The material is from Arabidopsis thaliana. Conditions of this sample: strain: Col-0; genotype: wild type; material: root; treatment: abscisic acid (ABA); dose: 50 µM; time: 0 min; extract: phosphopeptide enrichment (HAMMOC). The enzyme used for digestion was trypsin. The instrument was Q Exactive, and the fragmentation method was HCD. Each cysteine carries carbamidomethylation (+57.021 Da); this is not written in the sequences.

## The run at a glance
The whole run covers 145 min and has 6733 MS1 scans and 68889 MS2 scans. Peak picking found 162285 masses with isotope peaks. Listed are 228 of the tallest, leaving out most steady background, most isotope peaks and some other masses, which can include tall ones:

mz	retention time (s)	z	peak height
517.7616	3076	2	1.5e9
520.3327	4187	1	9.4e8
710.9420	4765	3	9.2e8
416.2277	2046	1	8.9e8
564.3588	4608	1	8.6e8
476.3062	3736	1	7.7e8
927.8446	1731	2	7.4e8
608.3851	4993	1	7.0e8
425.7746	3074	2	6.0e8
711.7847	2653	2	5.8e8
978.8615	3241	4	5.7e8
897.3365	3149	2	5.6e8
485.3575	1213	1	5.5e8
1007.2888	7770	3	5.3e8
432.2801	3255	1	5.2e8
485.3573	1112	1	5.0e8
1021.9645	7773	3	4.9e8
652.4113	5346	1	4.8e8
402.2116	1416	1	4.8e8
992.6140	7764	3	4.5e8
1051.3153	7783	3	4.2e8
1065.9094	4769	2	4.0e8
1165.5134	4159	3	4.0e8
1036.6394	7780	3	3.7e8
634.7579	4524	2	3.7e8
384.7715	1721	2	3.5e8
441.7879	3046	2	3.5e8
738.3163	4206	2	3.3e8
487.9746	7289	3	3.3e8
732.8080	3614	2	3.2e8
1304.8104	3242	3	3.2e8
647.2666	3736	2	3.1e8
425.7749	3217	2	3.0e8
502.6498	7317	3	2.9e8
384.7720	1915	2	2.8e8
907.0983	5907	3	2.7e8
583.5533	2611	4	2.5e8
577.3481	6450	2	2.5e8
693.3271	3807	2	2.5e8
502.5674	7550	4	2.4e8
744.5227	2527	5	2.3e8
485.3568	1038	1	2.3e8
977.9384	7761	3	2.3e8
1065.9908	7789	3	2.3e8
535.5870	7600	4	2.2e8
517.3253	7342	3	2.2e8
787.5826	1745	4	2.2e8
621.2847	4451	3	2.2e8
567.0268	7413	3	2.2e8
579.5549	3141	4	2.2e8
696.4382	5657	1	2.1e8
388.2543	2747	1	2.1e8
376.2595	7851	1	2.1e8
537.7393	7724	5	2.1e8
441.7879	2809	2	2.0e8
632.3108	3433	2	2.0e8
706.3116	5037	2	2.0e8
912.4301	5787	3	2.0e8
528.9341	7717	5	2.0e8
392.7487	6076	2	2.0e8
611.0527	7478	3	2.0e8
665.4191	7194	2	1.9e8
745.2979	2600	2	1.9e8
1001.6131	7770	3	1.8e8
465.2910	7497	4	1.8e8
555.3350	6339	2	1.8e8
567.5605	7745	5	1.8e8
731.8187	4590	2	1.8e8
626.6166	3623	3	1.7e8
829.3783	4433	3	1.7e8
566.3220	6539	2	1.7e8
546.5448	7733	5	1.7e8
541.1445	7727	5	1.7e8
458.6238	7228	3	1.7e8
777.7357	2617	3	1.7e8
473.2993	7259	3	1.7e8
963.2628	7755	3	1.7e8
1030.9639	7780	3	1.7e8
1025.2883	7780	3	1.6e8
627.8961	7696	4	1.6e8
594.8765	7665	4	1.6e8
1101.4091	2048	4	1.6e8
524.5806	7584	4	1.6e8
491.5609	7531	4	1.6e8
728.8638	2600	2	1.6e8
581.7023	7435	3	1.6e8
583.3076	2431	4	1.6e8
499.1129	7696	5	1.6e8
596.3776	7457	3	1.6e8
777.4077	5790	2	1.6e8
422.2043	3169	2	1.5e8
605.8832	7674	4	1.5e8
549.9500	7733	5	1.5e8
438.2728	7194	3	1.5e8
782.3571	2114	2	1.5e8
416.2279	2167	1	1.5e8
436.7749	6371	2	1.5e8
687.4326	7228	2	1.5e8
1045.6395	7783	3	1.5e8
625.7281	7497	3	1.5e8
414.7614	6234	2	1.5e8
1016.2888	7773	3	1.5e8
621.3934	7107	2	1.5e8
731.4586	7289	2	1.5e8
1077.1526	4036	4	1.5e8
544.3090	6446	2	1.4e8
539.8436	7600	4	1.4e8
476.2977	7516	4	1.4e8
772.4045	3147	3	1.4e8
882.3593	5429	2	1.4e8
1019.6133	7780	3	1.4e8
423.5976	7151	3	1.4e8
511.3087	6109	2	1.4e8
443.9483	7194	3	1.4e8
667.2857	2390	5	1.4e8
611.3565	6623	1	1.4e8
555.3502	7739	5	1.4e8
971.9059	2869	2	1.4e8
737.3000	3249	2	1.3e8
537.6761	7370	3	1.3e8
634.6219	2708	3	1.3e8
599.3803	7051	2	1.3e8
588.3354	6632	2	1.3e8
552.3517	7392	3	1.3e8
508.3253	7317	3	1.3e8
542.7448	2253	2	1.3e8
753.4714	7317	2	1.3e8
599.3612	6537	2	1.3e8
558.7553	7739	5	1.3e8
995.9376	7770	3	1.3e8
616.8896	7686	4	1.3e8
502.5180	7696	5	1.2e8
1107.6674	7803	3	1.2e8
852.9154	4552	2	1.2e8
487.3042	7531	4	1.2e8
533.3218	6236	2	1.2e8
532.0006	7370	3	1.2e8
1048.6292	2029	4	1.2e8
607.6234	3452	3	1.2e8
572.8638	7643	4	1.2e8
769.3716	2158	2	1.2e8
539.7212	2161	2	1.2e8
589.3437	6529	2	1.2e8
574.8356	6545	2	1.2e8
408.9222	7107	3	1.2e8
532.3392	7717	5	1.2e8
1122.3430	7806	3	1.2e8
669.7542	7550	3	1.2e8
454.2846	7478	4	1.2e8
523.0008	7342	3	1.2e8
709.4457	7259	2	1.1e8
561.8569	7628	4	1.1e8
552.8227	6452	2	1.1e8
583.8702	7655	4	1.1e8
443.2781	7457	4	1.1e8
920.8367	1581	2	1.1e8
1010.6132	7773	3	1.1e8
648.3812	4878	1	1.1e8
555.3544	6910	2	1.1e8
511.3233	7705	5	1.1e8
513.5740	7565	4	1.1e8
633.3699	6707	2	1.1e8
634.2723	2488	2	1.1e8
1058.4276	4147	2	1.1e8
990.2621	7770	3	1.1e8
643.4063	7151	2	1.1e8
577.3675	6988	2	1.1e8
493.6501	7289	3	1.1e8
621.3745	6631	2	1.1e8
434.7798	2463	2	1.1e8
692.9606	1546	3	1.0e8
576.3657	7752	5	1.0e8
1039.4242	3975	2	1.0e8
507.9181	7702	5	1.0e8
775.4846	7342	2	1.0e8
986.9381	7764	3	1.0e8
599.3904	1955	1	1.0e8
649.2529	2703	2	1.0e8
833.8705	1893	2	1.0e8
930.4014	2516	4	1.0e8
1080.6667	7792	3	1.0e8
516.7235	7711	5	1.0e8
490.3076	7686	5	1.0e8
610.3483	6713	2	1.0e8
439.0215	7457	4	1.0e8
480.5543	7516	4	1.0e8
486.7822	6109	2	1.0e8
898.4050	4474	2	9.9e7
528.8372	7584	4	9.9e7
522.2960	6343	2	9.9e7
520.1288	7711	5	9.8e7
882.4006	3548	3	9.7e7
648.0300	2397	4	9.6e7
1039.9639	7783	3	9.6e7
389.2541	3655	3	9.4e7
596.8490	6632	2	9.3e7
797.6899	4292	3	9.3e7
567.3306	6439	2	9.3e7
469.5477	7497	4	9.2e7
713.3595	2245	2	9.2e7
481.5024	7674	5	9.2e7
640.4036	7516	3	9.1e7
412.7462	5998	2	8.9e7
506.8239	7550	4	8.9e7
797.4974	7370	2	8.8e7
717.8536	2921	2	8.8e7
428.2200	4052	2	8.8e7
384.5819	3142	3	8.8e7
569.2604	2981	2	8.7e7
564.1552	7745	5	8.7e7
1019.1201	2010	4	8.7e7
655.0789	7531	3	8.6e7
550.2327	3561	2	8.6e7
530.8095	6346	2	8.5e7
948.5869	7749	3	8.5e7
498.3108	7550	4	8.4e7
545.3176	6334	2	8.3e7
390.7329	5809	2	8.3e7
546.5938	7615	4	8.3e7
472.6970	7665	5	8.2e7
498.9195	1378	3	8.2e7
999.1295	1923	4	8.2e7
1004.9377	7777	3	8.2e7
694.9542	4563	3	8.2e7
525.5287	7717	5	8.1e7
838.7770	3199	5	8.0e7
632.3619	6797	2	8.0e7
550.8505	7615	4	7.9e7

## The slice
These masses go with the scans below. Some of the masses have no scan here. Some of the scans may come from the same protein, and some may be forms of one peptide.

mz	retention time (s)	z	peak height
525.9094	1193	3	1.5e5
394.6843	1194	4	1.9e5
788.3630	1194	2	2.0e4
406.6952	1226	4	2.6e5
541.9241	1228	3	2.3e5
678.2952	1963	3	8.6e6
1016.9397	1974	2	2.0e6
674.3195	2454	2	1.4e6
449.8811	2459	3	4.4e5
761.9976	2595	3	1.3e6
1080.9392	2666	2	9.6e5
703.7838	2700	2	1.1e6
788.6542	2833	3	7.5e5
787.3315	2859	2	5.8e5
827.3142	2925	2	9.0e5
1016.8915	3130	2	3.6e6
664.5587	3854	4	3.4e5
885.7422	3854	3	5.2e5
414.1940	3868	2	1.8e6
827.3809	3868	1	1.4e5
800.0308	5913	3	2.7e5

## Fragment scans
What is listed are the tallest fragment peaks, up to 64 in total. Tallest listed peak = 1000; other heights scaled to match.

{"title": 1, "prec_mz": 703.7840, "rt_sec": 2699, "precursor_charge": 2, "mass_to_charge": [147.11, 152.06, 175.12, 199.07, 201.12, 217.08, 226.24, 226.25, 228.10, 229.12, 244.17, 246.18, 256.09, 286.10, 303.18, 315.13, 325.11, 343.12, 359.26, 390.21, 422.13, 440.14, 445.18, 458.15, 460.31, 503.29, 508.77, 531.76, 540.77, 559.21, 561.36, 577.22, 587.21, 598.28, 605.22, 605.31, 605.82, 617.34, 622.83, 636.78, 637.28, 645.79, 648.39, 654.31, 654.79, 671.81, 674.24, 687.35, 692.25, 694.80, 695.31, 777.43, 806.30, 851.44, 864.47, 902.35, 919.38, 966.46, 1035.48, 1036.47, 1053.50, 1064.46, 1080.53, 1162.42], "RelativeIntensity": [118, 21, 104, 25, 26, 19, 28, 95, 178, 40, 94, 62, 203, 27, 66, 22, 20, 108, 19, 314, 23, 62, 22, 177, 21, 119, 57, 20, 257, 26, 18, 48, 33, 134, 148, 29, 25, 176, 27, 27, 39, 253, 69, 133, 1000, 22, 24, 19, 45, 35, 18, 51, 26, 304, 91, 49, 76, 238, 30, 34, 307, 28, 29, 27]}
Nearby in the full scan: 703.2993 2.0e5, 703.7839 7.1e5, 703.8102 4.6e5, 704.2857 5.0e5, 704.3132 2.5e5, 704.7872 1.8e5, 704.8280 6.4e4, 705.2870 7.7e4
Shortlist:
1) GS[Phospho]ESDFSNLSQR (confidence 95%)
Fragment ions: 175.12 y1 +R, 303.18 y2 +Q, 390.21 y3 +S, 503.29 y4 +L, 617.34 y5 +N, 851.44 y7 +FS, 966.46 y8 +D, 1053.50 y9 +S, 687.35 y6-NH3, 1035.48 y9-H2O, 1036.47 y9-NH3, 256.09 b3-H3PO4, 343.12 b4-H3PO4, 458.15 b5-H3PO4, 605.22 b6-H3PO4, 692.25 b7-H3PO4, 806.30 b8-H3PO4, 919.38 b9-H3PO4, 654.79 prec-H3PO4(2+), 199.07 internal ES-H2O, 201.12 internal LS, 217.08 internal ES

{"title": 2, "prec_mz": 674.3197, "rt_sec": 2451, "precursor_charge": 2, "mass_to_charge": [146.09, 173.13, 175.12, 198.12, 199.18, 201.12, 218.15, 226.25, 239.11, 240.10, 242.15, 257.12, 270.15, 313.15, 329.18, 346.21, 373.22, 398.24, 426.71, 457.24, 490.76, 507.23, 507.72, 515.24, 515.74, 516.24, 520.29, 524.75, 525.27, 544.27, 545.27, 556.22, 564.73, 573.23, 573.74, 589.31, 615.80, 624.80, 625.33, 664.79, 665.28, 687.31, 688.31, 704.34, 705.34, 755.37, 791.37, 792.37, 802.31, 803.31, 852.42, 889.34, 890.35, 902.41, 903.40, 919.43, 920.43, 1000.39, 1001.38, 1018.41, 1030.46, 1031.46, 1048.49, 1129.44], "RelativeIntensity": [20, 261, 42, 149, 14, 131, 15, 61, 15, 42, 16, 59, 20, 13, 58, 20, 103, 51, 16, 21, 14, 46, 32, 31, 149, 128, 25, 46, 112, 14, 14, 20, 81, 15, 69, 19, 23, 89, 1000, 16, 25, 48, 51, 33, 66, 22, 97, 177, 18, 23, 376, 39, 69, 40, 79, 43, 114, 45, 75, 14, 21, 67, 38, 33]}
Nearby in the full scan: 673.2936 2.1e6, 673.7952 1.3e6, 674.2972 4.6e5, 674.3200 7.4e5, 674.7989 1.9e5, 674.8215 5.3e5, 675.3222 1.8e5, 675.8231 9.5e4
Shortlist:
1) SLS[Phospho]KPSFTSGTR (confidence 90%)
Fragment ions: 175.12 y1 +R, 755.37 y7, 852.42 y8 +P, 426.71 y8(2+), 490.76 y9(2+) +K, 201.12 b2 +SL, 525.27 y10-H3PO4(2+), 270.15 b3-H3PO4, 398.24 b4-H3PO4, 173.13 a2, 625.33 prec-H3PO4(2+)

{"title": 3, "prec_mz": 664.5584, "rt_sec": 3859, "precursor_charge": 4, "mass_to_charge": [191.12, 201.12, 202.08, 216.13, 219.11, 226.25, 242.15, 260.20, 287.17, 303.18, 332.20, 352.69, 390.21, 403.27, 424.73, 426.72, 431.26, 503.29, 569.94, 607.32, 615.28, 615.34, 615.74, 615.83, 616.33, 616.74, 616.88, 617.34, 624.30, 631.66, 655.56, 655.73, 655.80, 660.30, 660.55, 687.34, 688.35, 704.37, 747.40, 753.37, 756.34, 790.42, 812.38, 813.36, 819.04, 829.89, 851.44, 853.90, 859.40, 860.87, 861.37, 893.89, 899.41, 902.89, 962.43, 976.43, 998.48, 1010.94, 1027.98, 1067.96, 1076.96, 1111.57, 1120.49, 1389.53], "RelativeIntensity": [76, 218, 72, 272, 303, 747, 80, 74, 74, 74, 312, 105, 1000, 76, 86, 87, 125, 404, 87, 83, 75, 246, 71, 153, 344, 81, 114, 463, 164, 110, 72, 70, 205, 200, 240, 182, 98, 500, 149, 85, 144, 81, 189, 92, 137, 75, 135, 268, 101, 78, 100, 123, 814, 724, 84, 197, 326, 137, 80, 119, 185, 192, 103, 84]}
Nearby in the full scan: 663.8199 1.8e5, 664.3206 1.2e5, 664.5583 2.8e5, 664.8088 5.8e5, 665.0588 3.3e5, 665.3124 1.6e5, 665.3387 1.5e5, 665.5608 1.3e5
Shortlist:
1) SLSKPSFTSGTRGS[Phospho]ESDFSNLSQR (confidence 50%)
2) SLSKPSFTS[Phospho]GTRGSESDFSNLSQR (confidence 20%)
3) SLSKPSFTSGT[Phospho]RGSESDFSNLSQR (confidence 20%)
Fragment ions (first sequence): 303.18 y2 +QR, 390.21 y3 +S, 503.29 y4 +L, 617.34 y5 +N, 704.37 y6 +S, 352.69 y6(2+), 851.44 y7 +F, 860.87 y15(2+), 1120.49 y20(2+), 819.04 y22(3+) +SK, 201.12 b2 +SL, 747.40 b7, 424.73 b8(2+) +T, 902.89 b17(2+), 976.43 b18(2+) +F, 1076.96 b20(2+) +SN, 687.34 y6-NH3, 1389.53 y12-NH3, 616.33 b12-H2O(2+), 688.35 b14-H3PO4(2+), 853.90 b17-H3PO4(2+), 893.89 b17-H2O(2+), 1010.94 b19-H2O(2+), 1027.98 b20-H3PO4(2+), 1067.96 b20-H2O(2+), 660.30 prec-NH3(4+), 202.08 internal SN, 216.13 internal SK, 660.55 prec-NH3(4+) iso1, 861.37 y15(2+) iso1

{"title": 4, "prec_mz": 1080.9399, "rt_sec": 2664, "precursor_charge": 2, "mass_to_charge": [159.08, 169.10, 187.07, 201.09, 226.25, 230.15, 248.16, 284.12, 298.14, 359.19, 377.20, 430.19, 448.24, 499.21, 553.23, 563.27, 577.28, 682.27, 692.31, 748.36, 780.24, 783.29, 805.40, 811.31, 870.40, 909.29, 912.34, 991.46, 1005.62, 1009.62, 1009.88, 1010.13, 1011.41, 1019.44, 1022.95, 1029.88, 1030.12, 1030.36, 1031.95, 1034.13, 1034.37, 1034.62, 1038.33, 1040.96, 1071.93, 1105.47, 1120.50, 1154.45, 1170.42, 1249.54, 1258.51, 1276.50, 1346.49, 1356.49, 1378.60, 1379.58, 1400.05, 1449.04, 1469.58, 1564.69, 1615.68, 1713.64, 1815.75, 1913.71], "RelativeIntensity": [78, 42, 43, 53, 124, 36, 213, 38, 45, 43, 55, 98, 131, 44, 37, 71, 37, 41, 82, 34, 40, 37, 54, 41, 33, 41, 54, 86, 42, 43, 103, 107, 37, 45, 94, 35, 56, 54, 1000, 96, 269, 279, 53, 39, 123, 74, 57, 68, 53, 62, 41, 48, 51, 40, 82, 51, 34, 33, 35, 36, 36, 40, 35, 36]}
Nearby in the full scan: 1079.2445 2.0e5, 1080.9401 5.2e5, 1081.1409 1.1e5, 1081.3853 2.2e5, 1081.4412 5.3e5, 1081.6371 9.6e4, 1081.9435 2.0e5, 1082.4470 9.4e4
Shortlist:
1) KGEDS[Phospho]SVEEEGEIEDAETK (confidence 95%)
Fragment ions: 248.16 y2 +TK, 377.20 y3 +E, 448.24 y4 +A, 563.27 y5 +D, 692.31 y6 +E, 805.40 y7 +I, 991.46 y9 +GE, 1120.50 y10 +E, 1249.54 y11 +E, 1564.69 y14 +SVE, 430.19 b4, 783.29 b7 +S[Phospho]SV, 912.34 b8 +E, 1170.42 b10 +EE, 1356.49 b12 +GE, 1469.58 b13 +I, 1713.64 b15 +ED, 1913.71 b17 +AE, 230.15 y2-H2O, 359.19 y3-H2O, 169.10 b2-NH3, 298.14 b3-NH3, 499.21 b5-H3PO4, 1258.51 b12-H3PO4, 1615.68 b15-H3PO4, 1815.75 b17-H3PO4, 1031.95 prec-H3PO4(2+), 1071.93 prec-H2O(2+), 159.08 internal GE-CO, 187.07 internal GE, 201.09 internal AE

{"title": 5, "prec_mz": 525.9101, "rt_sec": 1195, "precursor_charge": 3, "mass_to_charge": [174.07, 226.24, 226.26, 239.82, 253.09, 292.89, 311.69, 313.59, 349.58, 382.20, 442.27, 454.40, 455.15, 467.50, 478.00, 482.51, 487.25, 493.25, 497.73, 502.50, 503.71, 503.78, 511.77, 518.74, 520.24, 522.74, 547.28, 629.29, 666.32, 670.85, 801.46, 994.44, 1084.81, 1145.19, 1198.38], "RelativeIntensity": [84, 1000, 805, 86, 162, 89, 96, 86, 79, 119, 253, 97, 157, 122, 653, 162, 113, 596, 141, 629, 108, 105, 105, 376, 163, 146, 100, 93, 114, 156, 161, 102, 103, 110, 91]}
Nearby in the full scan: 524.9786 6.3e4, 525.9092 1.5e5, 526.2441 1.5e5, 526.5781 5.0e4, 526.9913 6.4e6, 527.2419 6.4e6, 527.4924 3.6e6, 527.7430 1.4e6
Shortlist:
1) HDSDDKLRS[Phospho]PPTK (confidence 99%)
Fragment ions: 442.27 y4, 503.78 y8(2+), 253.09 b2 +HD, 455.15 b4 +SD, 670.85 y12-H3PO4(2+), 518.74 b9-H3PO4(2+), 666.32 b12-H3PO4(2+), 493.25 prec-H3PO4(3+), 520.24 prec-NH3(3+)

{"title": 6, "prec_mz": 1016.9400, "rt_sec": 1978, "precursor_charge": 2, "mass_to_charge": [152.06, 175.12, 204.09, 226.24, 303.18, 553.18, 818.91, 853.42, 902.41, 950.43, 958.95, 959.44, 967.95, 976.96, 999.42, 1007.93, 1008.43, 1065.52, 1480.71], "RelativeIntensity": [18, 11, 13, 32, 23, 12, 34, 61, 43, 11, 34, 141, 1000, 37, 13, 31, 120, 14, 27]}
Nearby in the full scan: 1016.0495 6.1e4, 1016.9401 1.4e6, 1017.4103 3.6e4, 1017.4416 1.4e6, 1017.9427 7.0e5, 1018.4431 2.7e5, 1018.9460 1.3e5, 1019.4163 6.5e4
Shortlist:
1) NDS[Phospho]RPSQSSTFVQSEQR (confidence 90%)
Fragment ions: 175.12 y1 +R, 303.18 y2 +Q, 1480.71 y13, 818.91 y14(2+) +R, 902.41 y15(2+) +S[Phospho], 553.18 b4, 853.42 y15-H3PO4(2+), 967.95 prec-H3PO4(2+), 1007.93 prec-H2O(2+), 1008.43 prec-NH3(2+)

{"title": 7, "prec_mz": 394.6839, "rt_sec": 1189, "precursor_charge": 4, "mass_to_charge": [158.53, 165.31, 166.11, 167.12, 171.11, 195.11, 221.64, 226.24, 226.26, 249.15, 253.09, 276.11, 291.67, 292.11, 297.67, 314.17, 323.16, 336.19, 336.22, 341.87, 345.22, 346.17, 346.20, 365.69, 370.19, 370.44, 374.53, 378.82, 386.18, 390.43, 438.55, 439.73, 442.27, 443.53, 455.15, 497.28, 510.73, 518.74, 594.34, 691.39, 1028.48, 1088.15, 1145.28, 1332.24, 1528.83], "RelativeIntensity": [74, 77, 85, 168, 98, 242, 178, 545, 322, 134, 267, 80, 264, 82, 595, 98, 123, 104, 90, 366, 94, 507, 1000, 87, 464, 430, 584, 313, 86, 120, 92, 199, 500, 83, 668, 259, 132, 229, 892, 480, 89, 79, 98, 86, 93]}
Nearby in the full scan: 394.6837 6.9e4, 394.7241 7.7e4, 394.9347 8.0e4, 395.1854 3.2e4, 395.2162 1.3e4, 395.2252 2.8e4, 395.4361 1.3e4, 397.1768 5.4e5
The same neutral mass as scan 5, in a different charge state and at about the same time. Shared peaks include that scan's b2, b4 and y4.
Shortlist:
1) HDSDDKLRS[Phospho]PPTK (confidence 98%)
Fragment ions: 345.22 y3 +PTK, 442.27 y4 +P, 221.64 y4(2+), 439.73 y7(2+) +LRS[Phospho], 336.19 y8(3+) +K, 374.53 y9(3+) +D, 253.09 b2 +HD, 455.15 b4 +SD, 323.16 b8(3+), 378.82 b9(3+) +S[Phospho], 443.53 b11(3+) +PP, 518.74 b9-H3PO4(2+), 370.19 prec-H3PO4(4+), 390.43 prec-NH3(4+), 370.44 prec-H3PO4(4+) iso1

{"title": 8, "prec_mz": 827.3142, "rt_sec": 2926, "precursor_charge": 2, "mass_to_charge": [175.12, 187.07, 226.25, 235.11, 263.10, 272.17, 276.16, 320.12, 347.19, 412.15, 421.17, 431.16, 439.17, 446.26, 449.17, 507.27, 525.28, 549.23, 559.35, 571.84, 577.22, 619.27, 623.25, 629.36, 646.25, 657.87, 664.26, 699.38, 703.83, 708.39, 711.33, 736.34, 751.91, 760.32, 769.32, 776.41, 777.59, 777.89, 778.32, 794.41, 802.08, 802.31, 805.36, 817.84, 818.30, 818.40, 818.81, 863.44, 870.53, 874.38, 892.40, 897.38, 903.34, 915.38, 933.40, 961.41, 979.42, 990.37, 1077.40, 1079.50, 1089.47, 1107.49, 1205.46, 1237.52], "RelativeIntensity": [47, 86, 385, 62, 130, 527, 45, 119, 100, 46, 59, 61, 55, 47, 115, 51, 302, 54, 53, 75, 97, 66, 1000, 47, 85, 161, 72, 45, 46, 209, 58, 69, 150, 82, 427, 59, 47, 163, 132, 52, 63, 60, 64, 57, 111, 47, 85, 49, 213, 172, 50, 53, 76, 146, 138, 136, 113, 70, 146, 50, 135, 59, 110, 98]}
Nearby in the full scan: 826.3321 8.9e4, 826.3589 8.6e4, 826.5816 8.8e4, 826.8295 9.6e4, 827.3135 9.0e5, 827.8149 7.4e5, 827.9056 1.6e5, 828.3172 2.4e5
Shortlist:
1) FDGEGASSS[Phospho]IPSS[Phospho]PR (confidence 95%)
Fragment ions: 175.12 y1 +R, 272.17 y2 +P, 439.17 y3 +S[Phospho], 623.25 y5 +PS, 736.34 y6 +I, 903.34 y7 +S[Phospho], 990.37 y8 +S, 1077.40 y9 +S, 1205.46 y11 +GA, 263.10 b2 +FD, 320.12 b3 +G, 449.17 b4 +E, 577.22 b6 +GA, 664.26 b7 +S, 525.28 y5-H3PO4, 805.36 y7-H3PO4, 892.40 y8-H3PO4, 979.42 y9-H3PO4, 1107.49 y11-H3PO4, 431.16 b4-H2O, 646.25 b7-H2O, 933.40 b10-H3PO4, 235.11 a2, 421.17 a4, 549.23 a6, 818.30 prec-H2O(2+), 187.07 internal GE

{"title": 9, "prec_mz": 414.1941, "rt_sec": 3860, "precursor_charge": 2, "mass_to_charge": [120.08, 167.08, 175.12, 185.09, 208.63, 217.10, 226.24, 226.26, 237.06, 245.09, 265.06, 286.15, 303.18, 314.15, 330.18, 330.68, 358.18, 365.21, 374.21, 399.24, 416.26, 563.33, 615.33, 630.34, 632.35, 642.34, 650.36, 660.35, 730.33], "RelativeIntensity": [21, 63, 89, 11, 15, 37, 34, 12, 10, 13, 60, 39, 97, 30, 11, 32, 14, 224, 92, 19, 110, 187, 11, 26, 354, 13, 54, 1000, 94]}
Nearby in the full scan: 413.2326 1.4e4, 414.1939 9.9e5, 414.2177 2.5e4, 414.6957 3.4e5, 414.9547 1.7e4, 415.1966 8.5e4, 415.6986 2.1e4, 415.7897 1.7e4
Shortlist:
1) FS[Phospho]PLAGR (confidence 85%)
Fragment ions: 175.12 y1 +R, 303.18 y3 +AG, 416.26 y4 +L, 208.63 y4(2+), 286.15 y3-NH3, 399.24 y4-NH3, 217.10 b2-H3PO4, 314.15 b3-H3PO4, 365.21 prec-H3PO4(2+), 120.08 immonium F

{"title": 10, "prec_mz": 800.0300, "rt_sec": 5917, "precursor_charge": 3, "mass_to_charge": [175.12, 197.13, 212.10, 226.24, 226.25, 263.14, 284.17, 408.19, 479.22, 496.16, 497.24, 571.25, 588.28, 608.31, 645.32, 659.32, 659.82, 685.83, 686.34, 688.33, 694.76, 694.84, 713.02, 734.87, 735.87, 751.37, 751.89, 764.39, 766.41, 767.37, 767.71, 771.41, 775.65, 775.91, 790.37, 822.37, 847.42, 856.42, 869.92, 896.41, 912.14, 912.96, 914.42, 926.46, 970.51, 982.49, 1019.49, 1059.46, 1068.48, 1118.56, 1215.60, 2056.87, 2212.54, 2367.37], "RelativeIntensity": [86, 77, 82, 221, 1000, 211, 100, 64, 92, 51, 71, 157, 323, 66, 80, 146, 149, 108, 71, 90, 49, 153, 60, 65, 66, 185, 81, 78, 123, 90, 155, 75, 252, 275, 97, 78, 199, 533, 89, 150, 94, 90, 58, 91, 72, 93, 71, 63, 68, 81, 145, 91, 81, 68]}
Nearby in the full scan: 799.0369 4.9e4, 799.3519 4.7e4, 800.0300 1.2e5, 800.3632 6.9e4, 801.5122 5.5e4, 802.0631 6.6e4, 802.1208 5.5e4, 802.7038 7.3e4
Shortlist:
1) AS[Phospho]NYGLPSGPSAPVDAFSSIDHK isolated at M+1 (confidence 85%)
Fragment ions: 284.17 y2 +HK, 686.34 y6, 1019.49 y9 +DAF, 1118.56 y10 +V, 1215.60 y11 +P, 608.31 y11(2+), 735.87 y14(2+) +PSA, 764.39 y15(2+) +G, 856.42 y17(2+) +PS, 912.96 y18(2+) +L, 847.42 y17-H2O(2+), 588.28 b6-H3PO4, 497.24 internal PSGPSA

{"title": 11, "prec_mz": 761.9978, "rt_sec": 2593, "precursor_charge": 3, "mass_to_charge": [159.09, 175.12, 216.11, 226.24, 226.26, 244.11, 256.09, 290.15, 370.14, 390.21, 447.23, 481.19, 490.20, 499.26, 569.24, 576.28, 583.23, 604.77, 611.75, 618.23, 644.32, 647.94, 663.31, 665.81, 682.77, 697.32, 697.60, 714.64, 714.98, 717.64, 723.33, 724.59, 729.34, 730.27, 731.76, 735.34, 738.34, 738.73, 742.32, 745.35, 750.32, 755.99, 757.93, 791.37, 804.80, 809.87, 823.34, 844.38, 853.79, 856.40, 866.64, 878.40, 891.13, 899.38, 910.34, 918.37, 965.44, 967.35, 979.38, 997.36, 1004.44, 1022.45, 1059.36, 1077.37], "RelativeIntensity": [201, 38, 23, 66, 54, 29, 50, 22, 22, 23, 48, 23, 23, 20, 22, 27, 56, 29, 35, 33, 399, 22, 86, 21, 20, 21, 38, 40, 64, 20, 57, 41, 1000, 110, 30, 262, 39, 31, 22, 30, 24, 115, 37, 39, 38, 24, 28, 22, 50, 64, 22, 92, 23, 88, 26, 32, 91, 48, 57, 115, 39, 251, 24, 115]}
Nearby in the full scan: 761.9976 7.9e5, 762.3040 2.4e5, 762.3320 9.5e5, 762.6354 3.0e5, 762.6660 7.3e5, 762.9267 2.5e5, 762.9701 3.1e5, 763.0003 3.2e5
Shortlist:
1) AAAERS[Phospho]ESDFGARPNYSYGR (confidence 90%)
Fragment ions: 175.12 y1 +R, 856.40 y7, 644.32 y11(2+), 745.35 y13(2+) +SD, 809.87 y14(2+) +E, 714.64 y18(3+), 499.26 b5, 997.36 b9, 742.32 y6-NH3, 844.38 y15-H3PO4(2+), 697.32 b7-H3PO4, 899.38 b9-H3PO4, 665.81 b13-H3PO4(2+), 729.34 prec-H3PO4(3+), 755.99 prec-H2O(3+)

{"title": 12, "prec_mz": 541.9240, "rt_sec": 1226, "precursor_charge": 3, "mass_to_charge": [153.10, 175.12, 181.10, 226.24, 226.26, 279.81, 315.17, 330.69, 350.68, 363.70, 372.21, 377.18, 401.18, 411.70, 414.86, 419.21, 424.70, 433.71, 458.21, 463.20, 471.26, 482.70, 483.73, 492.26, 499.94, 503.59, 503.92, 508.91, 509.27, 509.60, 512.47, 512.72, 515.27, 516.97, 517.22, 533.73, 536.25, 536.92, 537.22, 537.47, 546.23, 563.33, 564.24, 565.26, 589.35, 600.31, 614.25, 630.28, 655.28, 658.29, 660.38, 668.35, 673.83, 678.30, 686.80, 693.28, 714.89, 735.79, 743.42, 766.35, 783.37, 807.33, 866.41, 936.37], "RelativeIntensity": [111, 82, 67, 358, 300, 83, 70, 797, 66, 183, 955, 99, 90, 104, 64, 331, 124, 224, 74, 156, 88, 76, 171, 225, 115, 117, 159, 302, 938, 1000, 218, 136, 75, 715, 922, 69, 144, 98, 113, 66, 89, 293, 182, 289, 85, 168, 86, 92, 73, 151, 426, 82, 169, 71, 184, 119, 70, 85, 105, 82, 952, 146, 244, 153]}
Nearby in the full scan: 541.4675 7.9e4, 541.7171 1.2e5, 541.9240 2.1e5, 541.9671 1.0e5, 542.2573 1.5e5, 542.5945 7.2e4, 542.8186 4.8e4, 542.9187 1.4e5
Shortlist:
1) NGDRPDKT[Phospho]PPKYR (confidence 90%)
Fragment ions: 175.12 y1 +R, 563.33 y4 +PKY, 660.38 y5 +P, 330.69 y5(2+), 655.28 b6, 783.37 b7 +K, 482.70 b8(2+) +T[Phospho], 743.42 y6-H3PO4, 372.21 y6-H3PO4(2+), 766.35 b7-NH3, 866.41 b8-H3PO4, 433.71 b8-H3PO4(2+), 509.27 prec-H3PO4(3+), 536.25 prec-NH3(3+), 509.60 prec-H3PO4(3+) iso1

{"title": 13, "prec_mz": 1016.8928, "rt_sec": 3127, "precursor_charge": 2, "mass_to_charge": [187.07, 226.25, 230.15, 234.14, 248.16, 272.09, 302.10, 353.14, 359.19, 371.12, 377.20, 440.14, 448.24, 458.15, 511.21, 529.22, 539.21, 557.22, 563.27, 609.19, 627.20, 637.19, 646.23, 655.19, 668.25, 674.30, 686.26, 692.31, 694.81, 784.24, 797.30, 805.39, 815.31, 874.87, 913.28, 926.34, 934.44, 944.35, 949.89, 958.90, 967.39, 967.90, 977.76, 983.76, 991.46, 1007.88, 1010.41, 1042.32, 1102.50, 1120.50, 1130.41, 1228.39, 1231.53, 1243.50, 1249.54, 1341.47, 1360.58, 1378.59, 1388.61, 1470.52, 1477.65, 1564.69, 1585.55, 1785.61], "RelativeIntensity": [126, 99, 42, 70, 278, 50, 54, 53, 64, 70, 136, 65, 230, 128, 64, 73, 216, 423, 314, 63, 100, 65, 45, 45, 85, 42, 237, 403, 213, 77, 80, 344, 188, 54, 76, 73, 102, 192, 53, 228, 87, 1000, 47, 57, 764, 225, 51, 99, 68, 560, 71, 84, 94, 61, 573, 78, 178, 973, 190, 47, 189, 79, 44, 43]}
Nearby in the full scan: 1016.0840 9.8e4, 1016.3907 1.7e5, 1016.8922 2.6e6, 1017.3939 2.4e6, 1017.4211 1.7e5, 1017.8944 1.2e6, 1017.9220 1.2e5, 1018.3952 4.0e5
Against scan 4, this peptide measures about 128.09 Da lighter. Shared peaks include that scan's y4, y5, y6, y7, y9, y10, y11 and y14. Moved by the same mass: that scan's b4 to 302.10 (b3 here), b7 to 655.19 (b6 here), b8 to 784.24 (b7 here), b10 to 1042.32 (b9 here), b12 to 1228.39 (b11 here).
Shortlist:
1) GEDS[Phospho]SVEEEGEIEDAETK (confidence 95%)
2) GEDSS[Phospho]VEEEGEIEDAETK (confidence 5%)
Fragment ions (first sequence): 248.16 y2 +TK, 377.20 y3 +E, 448.24 y4 +A, 563.27 y5 +D, 692.31 y6 +E, 805.39 y7 +I, 934.44 y8 +E, 991.46 y9 +G, 1120.50 y10 +E, 1249.54 y11 +E, 1378.59 y12 +E, 1477.65 y13 +V, 1564.69 y14 +S, 187.07 b2 +GE, 302.10 b3 +D, 655.19 b6 +S[Phospho]SV, 784.24 b7 +E, 913.28 b8 +E, 1042.32 b9 +E, 1228.39 b11 +GE, 1341.47 b12 +I, 1470.52 b13 +E, 1585.55 b14 +D, 1785.61 b16 +AE, 230.15 y2-H2O, 359.19 y3-H2O, 674.30 y6-H2O, 1102.50 y10-H2O, 1231.53 y11-H2O, 1360.58 y12-H2O, 874.87 y16-H3PO4(2+), 371.12 b4-H3PO4, 458.15 b5-H3PO4, 557.22 b6-H3PO4, 637.19 b6-H2O, 686.26 b7-H3PO4, 815.31 b8-H3PO4, 944.35 b9-H3PO4, 1130.41 b11-H3PO4, 1243.50 b12-H3PO4, 627.20 a6, 967.90 prec-H3PO4(2+), 1007.88 prec-H2O(2+)

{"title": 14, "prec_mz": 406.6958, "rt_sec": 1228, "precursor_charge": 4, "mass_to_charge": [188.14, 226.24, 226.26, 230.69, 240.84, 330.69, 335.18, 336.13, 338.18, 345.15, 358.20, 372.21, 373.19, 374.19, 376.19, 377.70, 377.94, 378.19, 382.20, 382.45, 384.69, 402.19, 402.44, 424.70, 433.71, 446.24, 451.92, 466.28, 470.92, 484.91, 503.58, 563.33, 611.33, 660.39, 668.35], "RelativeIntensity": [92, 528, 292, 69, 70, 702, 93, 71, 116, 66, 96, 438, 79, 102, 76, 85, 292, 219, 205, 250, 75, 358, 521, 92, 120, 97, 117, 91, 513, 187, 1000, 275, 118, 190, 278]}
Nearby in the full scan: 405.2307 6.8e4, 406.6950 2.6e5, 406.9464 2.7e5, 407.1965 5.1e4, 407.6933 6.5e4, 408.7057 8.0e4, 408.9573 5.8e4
The same neutral mass as scan 12, at another charge and at about the same time. Recurring here: scan 12's y4, y5 and y5(2+).
Shortlist:
1) NGDRPDKT[Phospho]PPKYR (confidence 99%)
Fragment ions: 338.18 y2 +YR, 466.28 y3 +K, 563.33 y4 +P, 660.39 y5 +P, 330.69 y5(2+), 372.21 y6-H3PO4(2+), 433.71 b8-H3PO4(2+), 382.20 prec-H3PO4(4+), 402.19 prec-H2O(4+), 402.44 prec-NH3(4+), 382.45 prec-H3PO4(4+) iso1

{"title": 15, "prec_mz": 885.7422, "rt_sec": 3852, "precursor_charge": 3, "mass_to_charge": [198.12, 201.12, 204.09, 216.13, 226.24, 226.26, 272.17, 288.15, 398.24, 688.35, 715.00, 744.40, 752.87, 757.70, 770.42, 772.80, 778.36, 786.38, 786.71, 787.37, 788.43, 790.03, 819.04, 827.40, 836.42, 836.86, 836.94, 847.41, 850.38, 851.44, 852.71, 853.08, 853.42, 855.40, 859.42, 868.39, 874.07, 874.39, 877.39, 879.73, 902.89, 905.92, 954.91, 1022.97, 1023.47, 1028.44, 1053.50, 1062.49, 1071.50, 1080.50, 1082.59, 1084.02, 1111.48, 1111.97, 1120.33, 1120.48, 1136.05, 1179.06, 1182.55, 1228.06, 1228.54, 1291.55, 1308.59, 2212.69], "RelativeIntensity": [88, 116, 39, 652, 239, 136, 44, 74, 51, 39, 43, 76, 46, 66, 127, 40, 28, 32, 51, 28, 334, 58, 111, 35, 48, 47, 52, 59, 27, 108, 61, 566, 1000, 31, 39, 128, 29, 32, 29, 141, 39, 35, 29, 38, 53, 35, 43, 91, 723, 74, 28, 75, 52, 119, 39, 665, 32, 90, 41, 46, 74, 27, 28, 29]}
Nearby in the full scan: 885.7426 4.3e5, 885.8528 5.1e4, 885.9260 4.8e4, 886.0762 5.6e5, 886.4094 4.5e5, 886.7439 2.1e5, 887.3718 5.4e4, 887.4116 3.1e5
Shortlist:
1) SLSKPSFTSGTRGS[Phospho]ESDFSNLSQR (confidence 65%)
2) SLSKPSFTS[Phospho]GTRGSESDFSNLSQR (confidence 15%)
3) SLSKPSFTSGT[Phospho]RGSESDFSNLSQR (confidence 5%)
Fragment ions (first sequence): 851.44 y7, 1053.50 y9 +SD, 1182.55 y10 +E, 954.91 y17(2+), 1028.44 y18(2+) +F, 1120.48 y20(2+) +PS, 790.03 y21(3+) +K, 1228.06 y22(2+) +S, 819.04 y22(3+), 201.12 b2 +SL, 288.15 b3 +S, 902.89 b17(2+), 1308.59 y12-H3PO4, 855.40 y16-H3PO4(2+), 905.92 y17-H3PO4(2+), 1022.97 y19-H3PO4(2+), 1071.50 y20-H3PO4(2+), 1111.48 y20-H2O(2+), 1111.97 y20-NH3(2+), 1179.06 y22-H3PO4(2+), 398.24 b4-H2O, 688.35 b14-H3PO4(2+), 752.87 b15-H3PO4(2+), 836.86 b16-NH3(2+), 853.08 prec-H3PO4(3+), 879.73 prec-H2O(3+), 198.12 internal SK-H2O, 216.13 internal SK, 853.42 prec-H3PO4(3+) iso1, 1023.47 y19-H3PO4(2+) iso1

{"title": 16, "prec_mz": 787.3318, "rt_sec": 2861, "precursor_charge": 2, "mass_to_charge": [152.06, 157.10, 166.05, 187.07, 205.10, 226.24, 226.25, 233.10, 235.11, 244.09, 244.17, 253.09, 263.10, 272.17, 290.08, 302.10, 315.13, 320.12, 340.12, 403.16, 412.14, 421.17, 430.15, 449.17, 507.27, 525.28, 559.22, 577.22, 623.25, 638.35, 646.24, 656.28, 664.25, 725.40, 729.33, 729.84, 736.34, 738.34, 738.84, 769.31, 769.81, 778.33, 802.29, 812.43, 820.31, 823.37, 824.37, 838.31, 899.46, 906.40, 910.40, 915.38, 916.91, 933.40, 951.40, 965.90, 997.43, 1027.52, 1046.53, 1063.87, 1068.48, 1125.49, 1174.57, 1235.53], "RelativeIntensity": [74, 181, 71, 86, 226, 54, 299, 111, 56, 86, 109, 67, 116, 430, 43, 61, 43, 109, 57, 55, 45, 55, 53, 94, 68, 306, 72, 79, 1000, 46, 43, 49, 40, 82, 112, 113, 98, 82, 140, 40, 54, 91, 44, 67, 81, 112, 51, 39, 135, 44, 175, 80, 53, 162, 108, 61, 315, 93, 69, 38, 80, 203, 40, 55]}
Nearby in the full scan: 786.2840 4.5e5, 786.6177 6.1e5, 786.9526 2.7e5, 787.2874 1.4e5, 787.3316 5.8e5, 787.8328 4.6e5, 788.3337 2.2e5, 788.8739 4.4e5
Against scan 8, this peptide measures about 79.96 Da lighter. Shared peaks include scan 8's b2, b3, b4, b6, b7, y2, y5 and y6. Shifted by that mass: that scan's y7 to 823.37, y8 to 910.40, y9 to 997.43, y11 to 1125.49.
Shortlist:
1) FDGEGASSSIPSS[Phospho]PR (confidence 95%)
Fragment ions: 272.17 y2 +PR, 623.25 y5 +PSS[Phospho], 736.34 y6 +I, 823.37 y7 +S, 910.40 y8 +S, 997.43 y9 +S, 1068.48 y10 +A, 1125.49 y11 +G, 656.28 y13(2+) +GE, 263.10 b2 +FD, 320.12 b3 +G, 449.17 b4 +E, 577.22 b6 +GA, 664.25 b7 +S, 838.31 b9 +SS, 951.40 b10 +I, 525.28 y5-H3PO4, 725.40 y7-H3PO4, 812.43 y8-H3PO4, 899.46 y9-H3PO4, 1027.52 y11-H3PO4, 559.22 b6-H2O, 646.24 b7-H2O, 820.31 b9-H2O, 933.40 b10-H2O, 235.11 a2, 421.17 a4, 738.34 prec-H3PO4(2+), 778.33 prec-H2O(2+), 187.07 internal GE, 244.09 internal GEG, 302.10 internal DGE, 315.13 internal GEGA, 738.84 prec-H3PO4(2+) iso1

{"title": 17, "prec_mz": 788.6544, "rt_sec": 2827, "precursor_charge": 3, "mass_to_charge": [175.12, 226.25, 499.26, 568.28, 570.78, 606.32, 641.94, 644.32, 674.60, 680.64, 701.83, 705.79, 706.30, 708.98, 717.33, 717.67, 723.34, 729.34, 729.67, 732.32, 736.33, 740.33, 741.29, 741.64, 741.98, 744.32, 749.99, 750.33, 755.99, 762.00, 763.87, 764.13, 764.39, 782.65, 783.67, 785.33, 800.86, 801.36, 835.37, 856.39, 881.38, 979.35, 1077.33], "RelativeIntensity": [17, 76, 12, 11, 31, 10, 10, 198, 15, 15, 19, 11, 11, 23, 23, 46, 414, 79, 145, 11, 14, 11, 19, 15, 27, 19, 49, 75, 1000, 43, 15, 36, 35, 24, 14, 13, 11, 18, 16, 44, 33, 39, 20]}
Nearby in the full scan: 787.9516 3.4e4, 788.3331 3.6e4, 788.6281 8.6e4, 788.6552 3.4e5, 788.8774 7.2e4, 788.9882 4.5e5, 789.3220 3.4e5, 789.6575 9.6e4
Relative to scan 11, the neutral mass is about 79.97 Da heavier. Shared peaks include that scan's b5, y1, y7 and y11(2+). Shifted by that mass, divided by the ion's charge: scan 11's b9 to 1077.33, y13(2+) to 785.33, y18(3+) to 741.29.
Shortlist:
1) AAAERS[Phospho]ES[Phospho]DFGARPNYSYGR (confidence 90%)
Fragment ions: 175.12 y1 +R, 856.39 y7, 570.78 y10(2+) +GAR, 644.32 y11(2+) +F, 701.83 y12(2+) +D, 785.33 y13(2+) +S[Phospho], 741.29 y18(3+), 499.26 b5, 1077.33 b9, 736.33 y13-H3PO4(2+), 800.86 y14-H3PO4(2+), 568.28 b6-H3PO4, 979.35 b9-H3PO4, 705.79 b13-H3PO4(2+), 755.99 prec-H3PO4(3+), 782.65 prec-H2O(3+), 706.30 b13-H3PO4(2+) iso1, 801.36 y14-H3PO4(2+) iso1

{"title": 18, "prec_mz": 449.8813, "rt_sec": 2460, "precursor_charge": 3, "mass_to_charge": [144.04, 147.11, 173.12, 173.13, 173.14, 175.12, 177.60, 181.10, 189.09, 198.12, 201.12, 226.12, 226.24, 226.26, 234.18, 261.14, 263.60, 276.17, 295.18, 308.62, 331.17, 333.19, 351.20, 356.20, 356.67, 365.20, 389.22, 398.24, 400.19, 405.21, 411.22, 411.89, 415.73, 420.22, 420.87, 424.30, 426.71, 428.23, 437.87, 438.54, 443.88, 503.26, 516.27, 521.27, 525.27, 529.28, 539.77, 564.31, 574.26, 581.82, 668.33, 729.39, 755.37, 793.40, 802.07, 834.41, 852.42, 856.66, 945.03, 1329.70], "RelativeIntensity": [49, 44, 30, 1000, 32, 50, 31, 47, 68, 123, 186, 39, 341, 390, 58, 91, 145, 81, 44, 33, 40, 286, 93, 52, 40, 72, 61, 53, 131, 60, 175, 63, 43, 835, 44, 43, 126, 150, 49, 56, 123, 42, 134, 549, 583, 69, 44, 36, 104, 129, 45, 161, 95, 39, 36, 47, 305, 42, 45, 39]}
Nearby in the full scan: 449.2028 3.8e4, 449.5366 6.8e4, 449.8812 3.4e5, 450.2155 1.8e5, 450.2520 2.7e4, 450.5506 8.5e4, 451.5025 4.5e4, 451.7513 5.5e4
The same neutral mass as scan 2, at another charge and at about the same time. Recurring here: scan 2's b2, y1, y7, y8 and y8(2+).
Shortlist:
1) SLS[Phospho]KPSFTSGTR (confidence 99%)
Fragment ions: 175.12 y1 +R, 276.17 y2 +T, 333.19 y3 +G, 420.22 y4 +S, 521.27 y5 +T, 261.14 y5(2+), 668.33 y6 +F, 755.37 y7 +S, 852.42 y8 +P, 426.71 y8(2+), 574.26 y10(2+) +S[Phospho]K, 420.87 y11(3+) +L, 201.12 b2 +SL, 503.26 y5-H2O, 834.41 y8-H2O, 525.27 y10-H3PO4(2+), 581.82 y11-H3PO4(2+), 398.24 b4-H3PO4, 729.39 b7-H3PO4, 365.20 b7-H3PO4(2+), 415.73 b8-H3PO4(2+), 173.13 a2, 443.88 prec-H2O(3+), 189.09 internal TS

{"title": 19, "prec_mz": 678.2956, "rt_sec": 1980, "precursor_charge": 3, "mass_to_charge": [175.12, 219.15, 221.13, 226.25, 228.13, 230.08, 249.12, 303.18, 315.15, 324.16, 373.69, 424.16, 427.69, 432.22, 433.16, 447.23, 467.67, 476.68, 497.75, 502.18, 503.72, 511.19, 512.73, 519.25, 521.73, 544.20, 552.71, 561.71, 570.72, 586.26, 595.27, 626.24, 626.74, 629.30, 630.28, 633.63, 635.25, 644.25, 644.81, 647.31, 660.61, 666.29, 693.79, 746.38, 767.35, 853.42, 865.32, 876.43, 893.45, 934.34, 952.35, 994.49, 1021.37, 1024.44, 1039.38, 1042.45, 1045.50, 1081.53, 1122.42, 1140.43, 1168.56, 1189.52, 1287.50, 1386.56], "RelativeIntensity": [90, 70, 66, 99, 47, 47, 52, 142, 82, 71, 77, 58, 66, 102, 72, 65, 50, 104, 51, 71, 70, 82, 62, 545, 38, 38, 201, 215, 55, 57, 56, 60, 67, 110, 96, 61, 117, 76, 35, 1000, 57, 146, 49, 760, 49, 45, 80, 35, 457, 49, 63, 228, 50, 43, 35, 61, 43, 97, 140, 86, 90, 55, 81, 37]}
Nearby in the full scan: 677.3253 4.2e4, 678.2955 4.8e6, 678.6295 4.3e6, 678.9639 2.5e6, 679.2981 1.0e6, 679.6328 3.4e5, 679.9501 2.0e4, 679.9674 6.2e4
Shortlist:
1) NDS[Phospho]RPSQSSTFVQSEQR (confidence 65%)
2) NDSRPS[Phospho]QSSTFVQSEQR (confidence 35%)
Fragment ions (first sequence): 175.12 y1 +R, 303.18 y2 +Q, 432.22 y3 +E, 519.25 y4 +S, 647.31 y5 +Q, 324.16 y5(2+), 746.38 y6 +V, 373.69 y6(2+), 893.45 y7 +F, 447.23 y7(2+), 994.49 y8 +T, 497.75 y8(2+), 1081.53 y9 +S, 1168.56 y10 +S, 230.08 b2 +ND, 865.32 b7, 433.16 b7(2+), 952.35 b8 +S, 476.68 b8(2+), 1039.38 b9 +S, 1140.43 b10 +T, 570.72 b10(2+), 1287.50 b11 +F, 644.25 b11(2+), 1386.56 b12 +V, 693.79 b12(2+), 629.30 y5-H2O, 630.28 y5-NH3, 315.15 y5-H2O(2+), 876.43 y7-NH3, 853.42 y15-H3PO4(2+), 767.35 b7-H3PO4, 424.16 b7-H2O(2+), 934.34 b8-H2O, 427.69 b8-H3PO4(2+), 467.67 b8-H2O(2+), 1021.37 b9-H2O, 511.19 b9-H2O(2+), 1042.45 b10-H3PO4, 1122.42 b10-H2O, 521.73 b10-H3PO4(2+), 561.71 b10-H2O(2+), 1189.52 b11-H3PO4, 595.27 b11-H3PO4(2+), 635.25 b11-H2O(2+), 221.13 internal TF-CO, 228.13 internal VQ, 249.12 internal TF

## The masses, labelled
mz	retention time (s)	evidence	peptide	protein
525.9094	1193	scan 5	HDSDDKLRS[Phospho]PPTK	hypothetical protein (A0A7G2FJ62)
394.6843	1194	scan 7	HDSDDKLRS[Phospho]PPTK	hypothetical protein (A0A7G2FJ62)
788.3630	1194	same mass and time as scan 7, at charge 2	HDSDDKLRS[Phospho]PPTK	hypothetical protein (A0A7G2FJ62)
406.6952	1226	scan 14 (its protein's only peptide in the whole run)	NGDRPDKT[Phospho]PPKYR	Protein kinase domain-containing protein (A0A178WQC2) (rests on one peptide)
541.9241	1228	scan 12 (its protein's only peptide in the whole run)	NGDRPDKT[Phospho]PPKYR	Protein kinase domain-containing protein (A0A178WQC2) (rests on one peptide)
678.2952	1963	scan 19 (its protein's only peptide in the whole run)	NDS[Phospho]RPSQSSTFVQSEQR (site uncertain)	UPF3 (rests on one peptide)
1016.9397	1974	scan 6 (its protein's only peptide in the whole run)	NDS[Phospho]RPSQSSTFVQSEQR	UPF3 (rests on one peptide)
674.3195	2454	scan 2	SLS[Phospho]KPSFTSGTR	hypothetical protein (A0A7G2FJ62)
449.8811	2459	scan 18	SLS[Phospho]KPSFTSGTR	hypothetical protein (A0A7G2FJ62)
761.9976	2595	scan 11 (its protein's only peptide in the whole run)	AAAERS[Phospho]ESDFGARPNYSYGR	Calcium-dependent lipid-binding (CaLB domain) family protein (Q9LNV0) (rests on one peptide)
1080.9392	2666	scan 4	KGEDS[Phospho]SVEEEGEIEDAETK	At1g43910
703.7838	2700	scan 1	GS[Phospho]ESDFSNLSQR	hypothetical protein (A0A7G2FJ62)
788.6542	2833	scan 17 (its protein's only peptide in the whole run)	AAAERS[Phospho]ES[Phospho]DFGARPNYSYGR	Calcium-dependent lipid-binding (CaLB domain) family protein (Q9LNV0) (rests on one peptide)
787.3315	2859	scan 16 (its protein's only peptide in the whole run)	FDGEGASSSIPSS[Phospho]PR	ROPGEF1 (rests on one peptide)
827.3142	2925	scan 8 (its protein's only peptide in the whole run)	FDGEGASSS[Phospho]IPSS[Phospho]PR	ROPGEF1 (rests on one peptide)
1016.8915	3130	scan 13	GEDS[Phospho]SVEEEGEIEDAETK (site uncertain)	At1g43910
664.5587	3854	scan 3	SLSKPSFTSGTRGS[Phospho]ESDFSNLSQR (site uncertain)	hypothetical protein (A0A7G2FJ62)
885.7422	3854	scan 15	SLSKPSFTSGTRGS[Phospho]ESDFSNLSQR (site uncertain)	hypothetical protein (A0A7G2FJ62)
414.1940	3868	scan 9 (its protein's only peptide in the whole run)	FS[Phospho]PLAGR	hypothetical protein (A0A7G2EXK2) (rests on one peptide)
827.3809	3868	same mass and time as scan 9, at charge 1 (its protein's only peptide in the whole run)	FS[Phospho]PLAGR	hypothetical protein (A0A7G2EXK2) (rests on one peptide)
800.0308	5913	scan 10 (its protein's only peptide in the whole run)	AS[Phospho]NYGLPSGPSAPVDAFSSIDHK isolated at M+1	Calcium-dependent lipid-binding (CaLB domain) family protein (Q9LNV0) (rests on one peptide)

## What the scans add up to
- Scans 1, 2, 3, 5, 7, 15 and 18: 4 peptides of hypothetical protein (AT9943_LOCUS23146, A0A7G2FJ62). These scans cover residues 146-169 and 602-614 of its 614 residues.
- Scans 4 and 13: 2 peptides of AAA-ATPase At1g43910 (At1g43910, Q9LP11). These scans cover residues 453-471 of its 475 residues.
- Scans 10, 11 and 17: 2 peptides of Calcium-dependent lipid-binding (CaLB domain) family protein (At1g07310, Q9LNV0). These scans cover residues 226-248 and 327-346 of its 352 residues.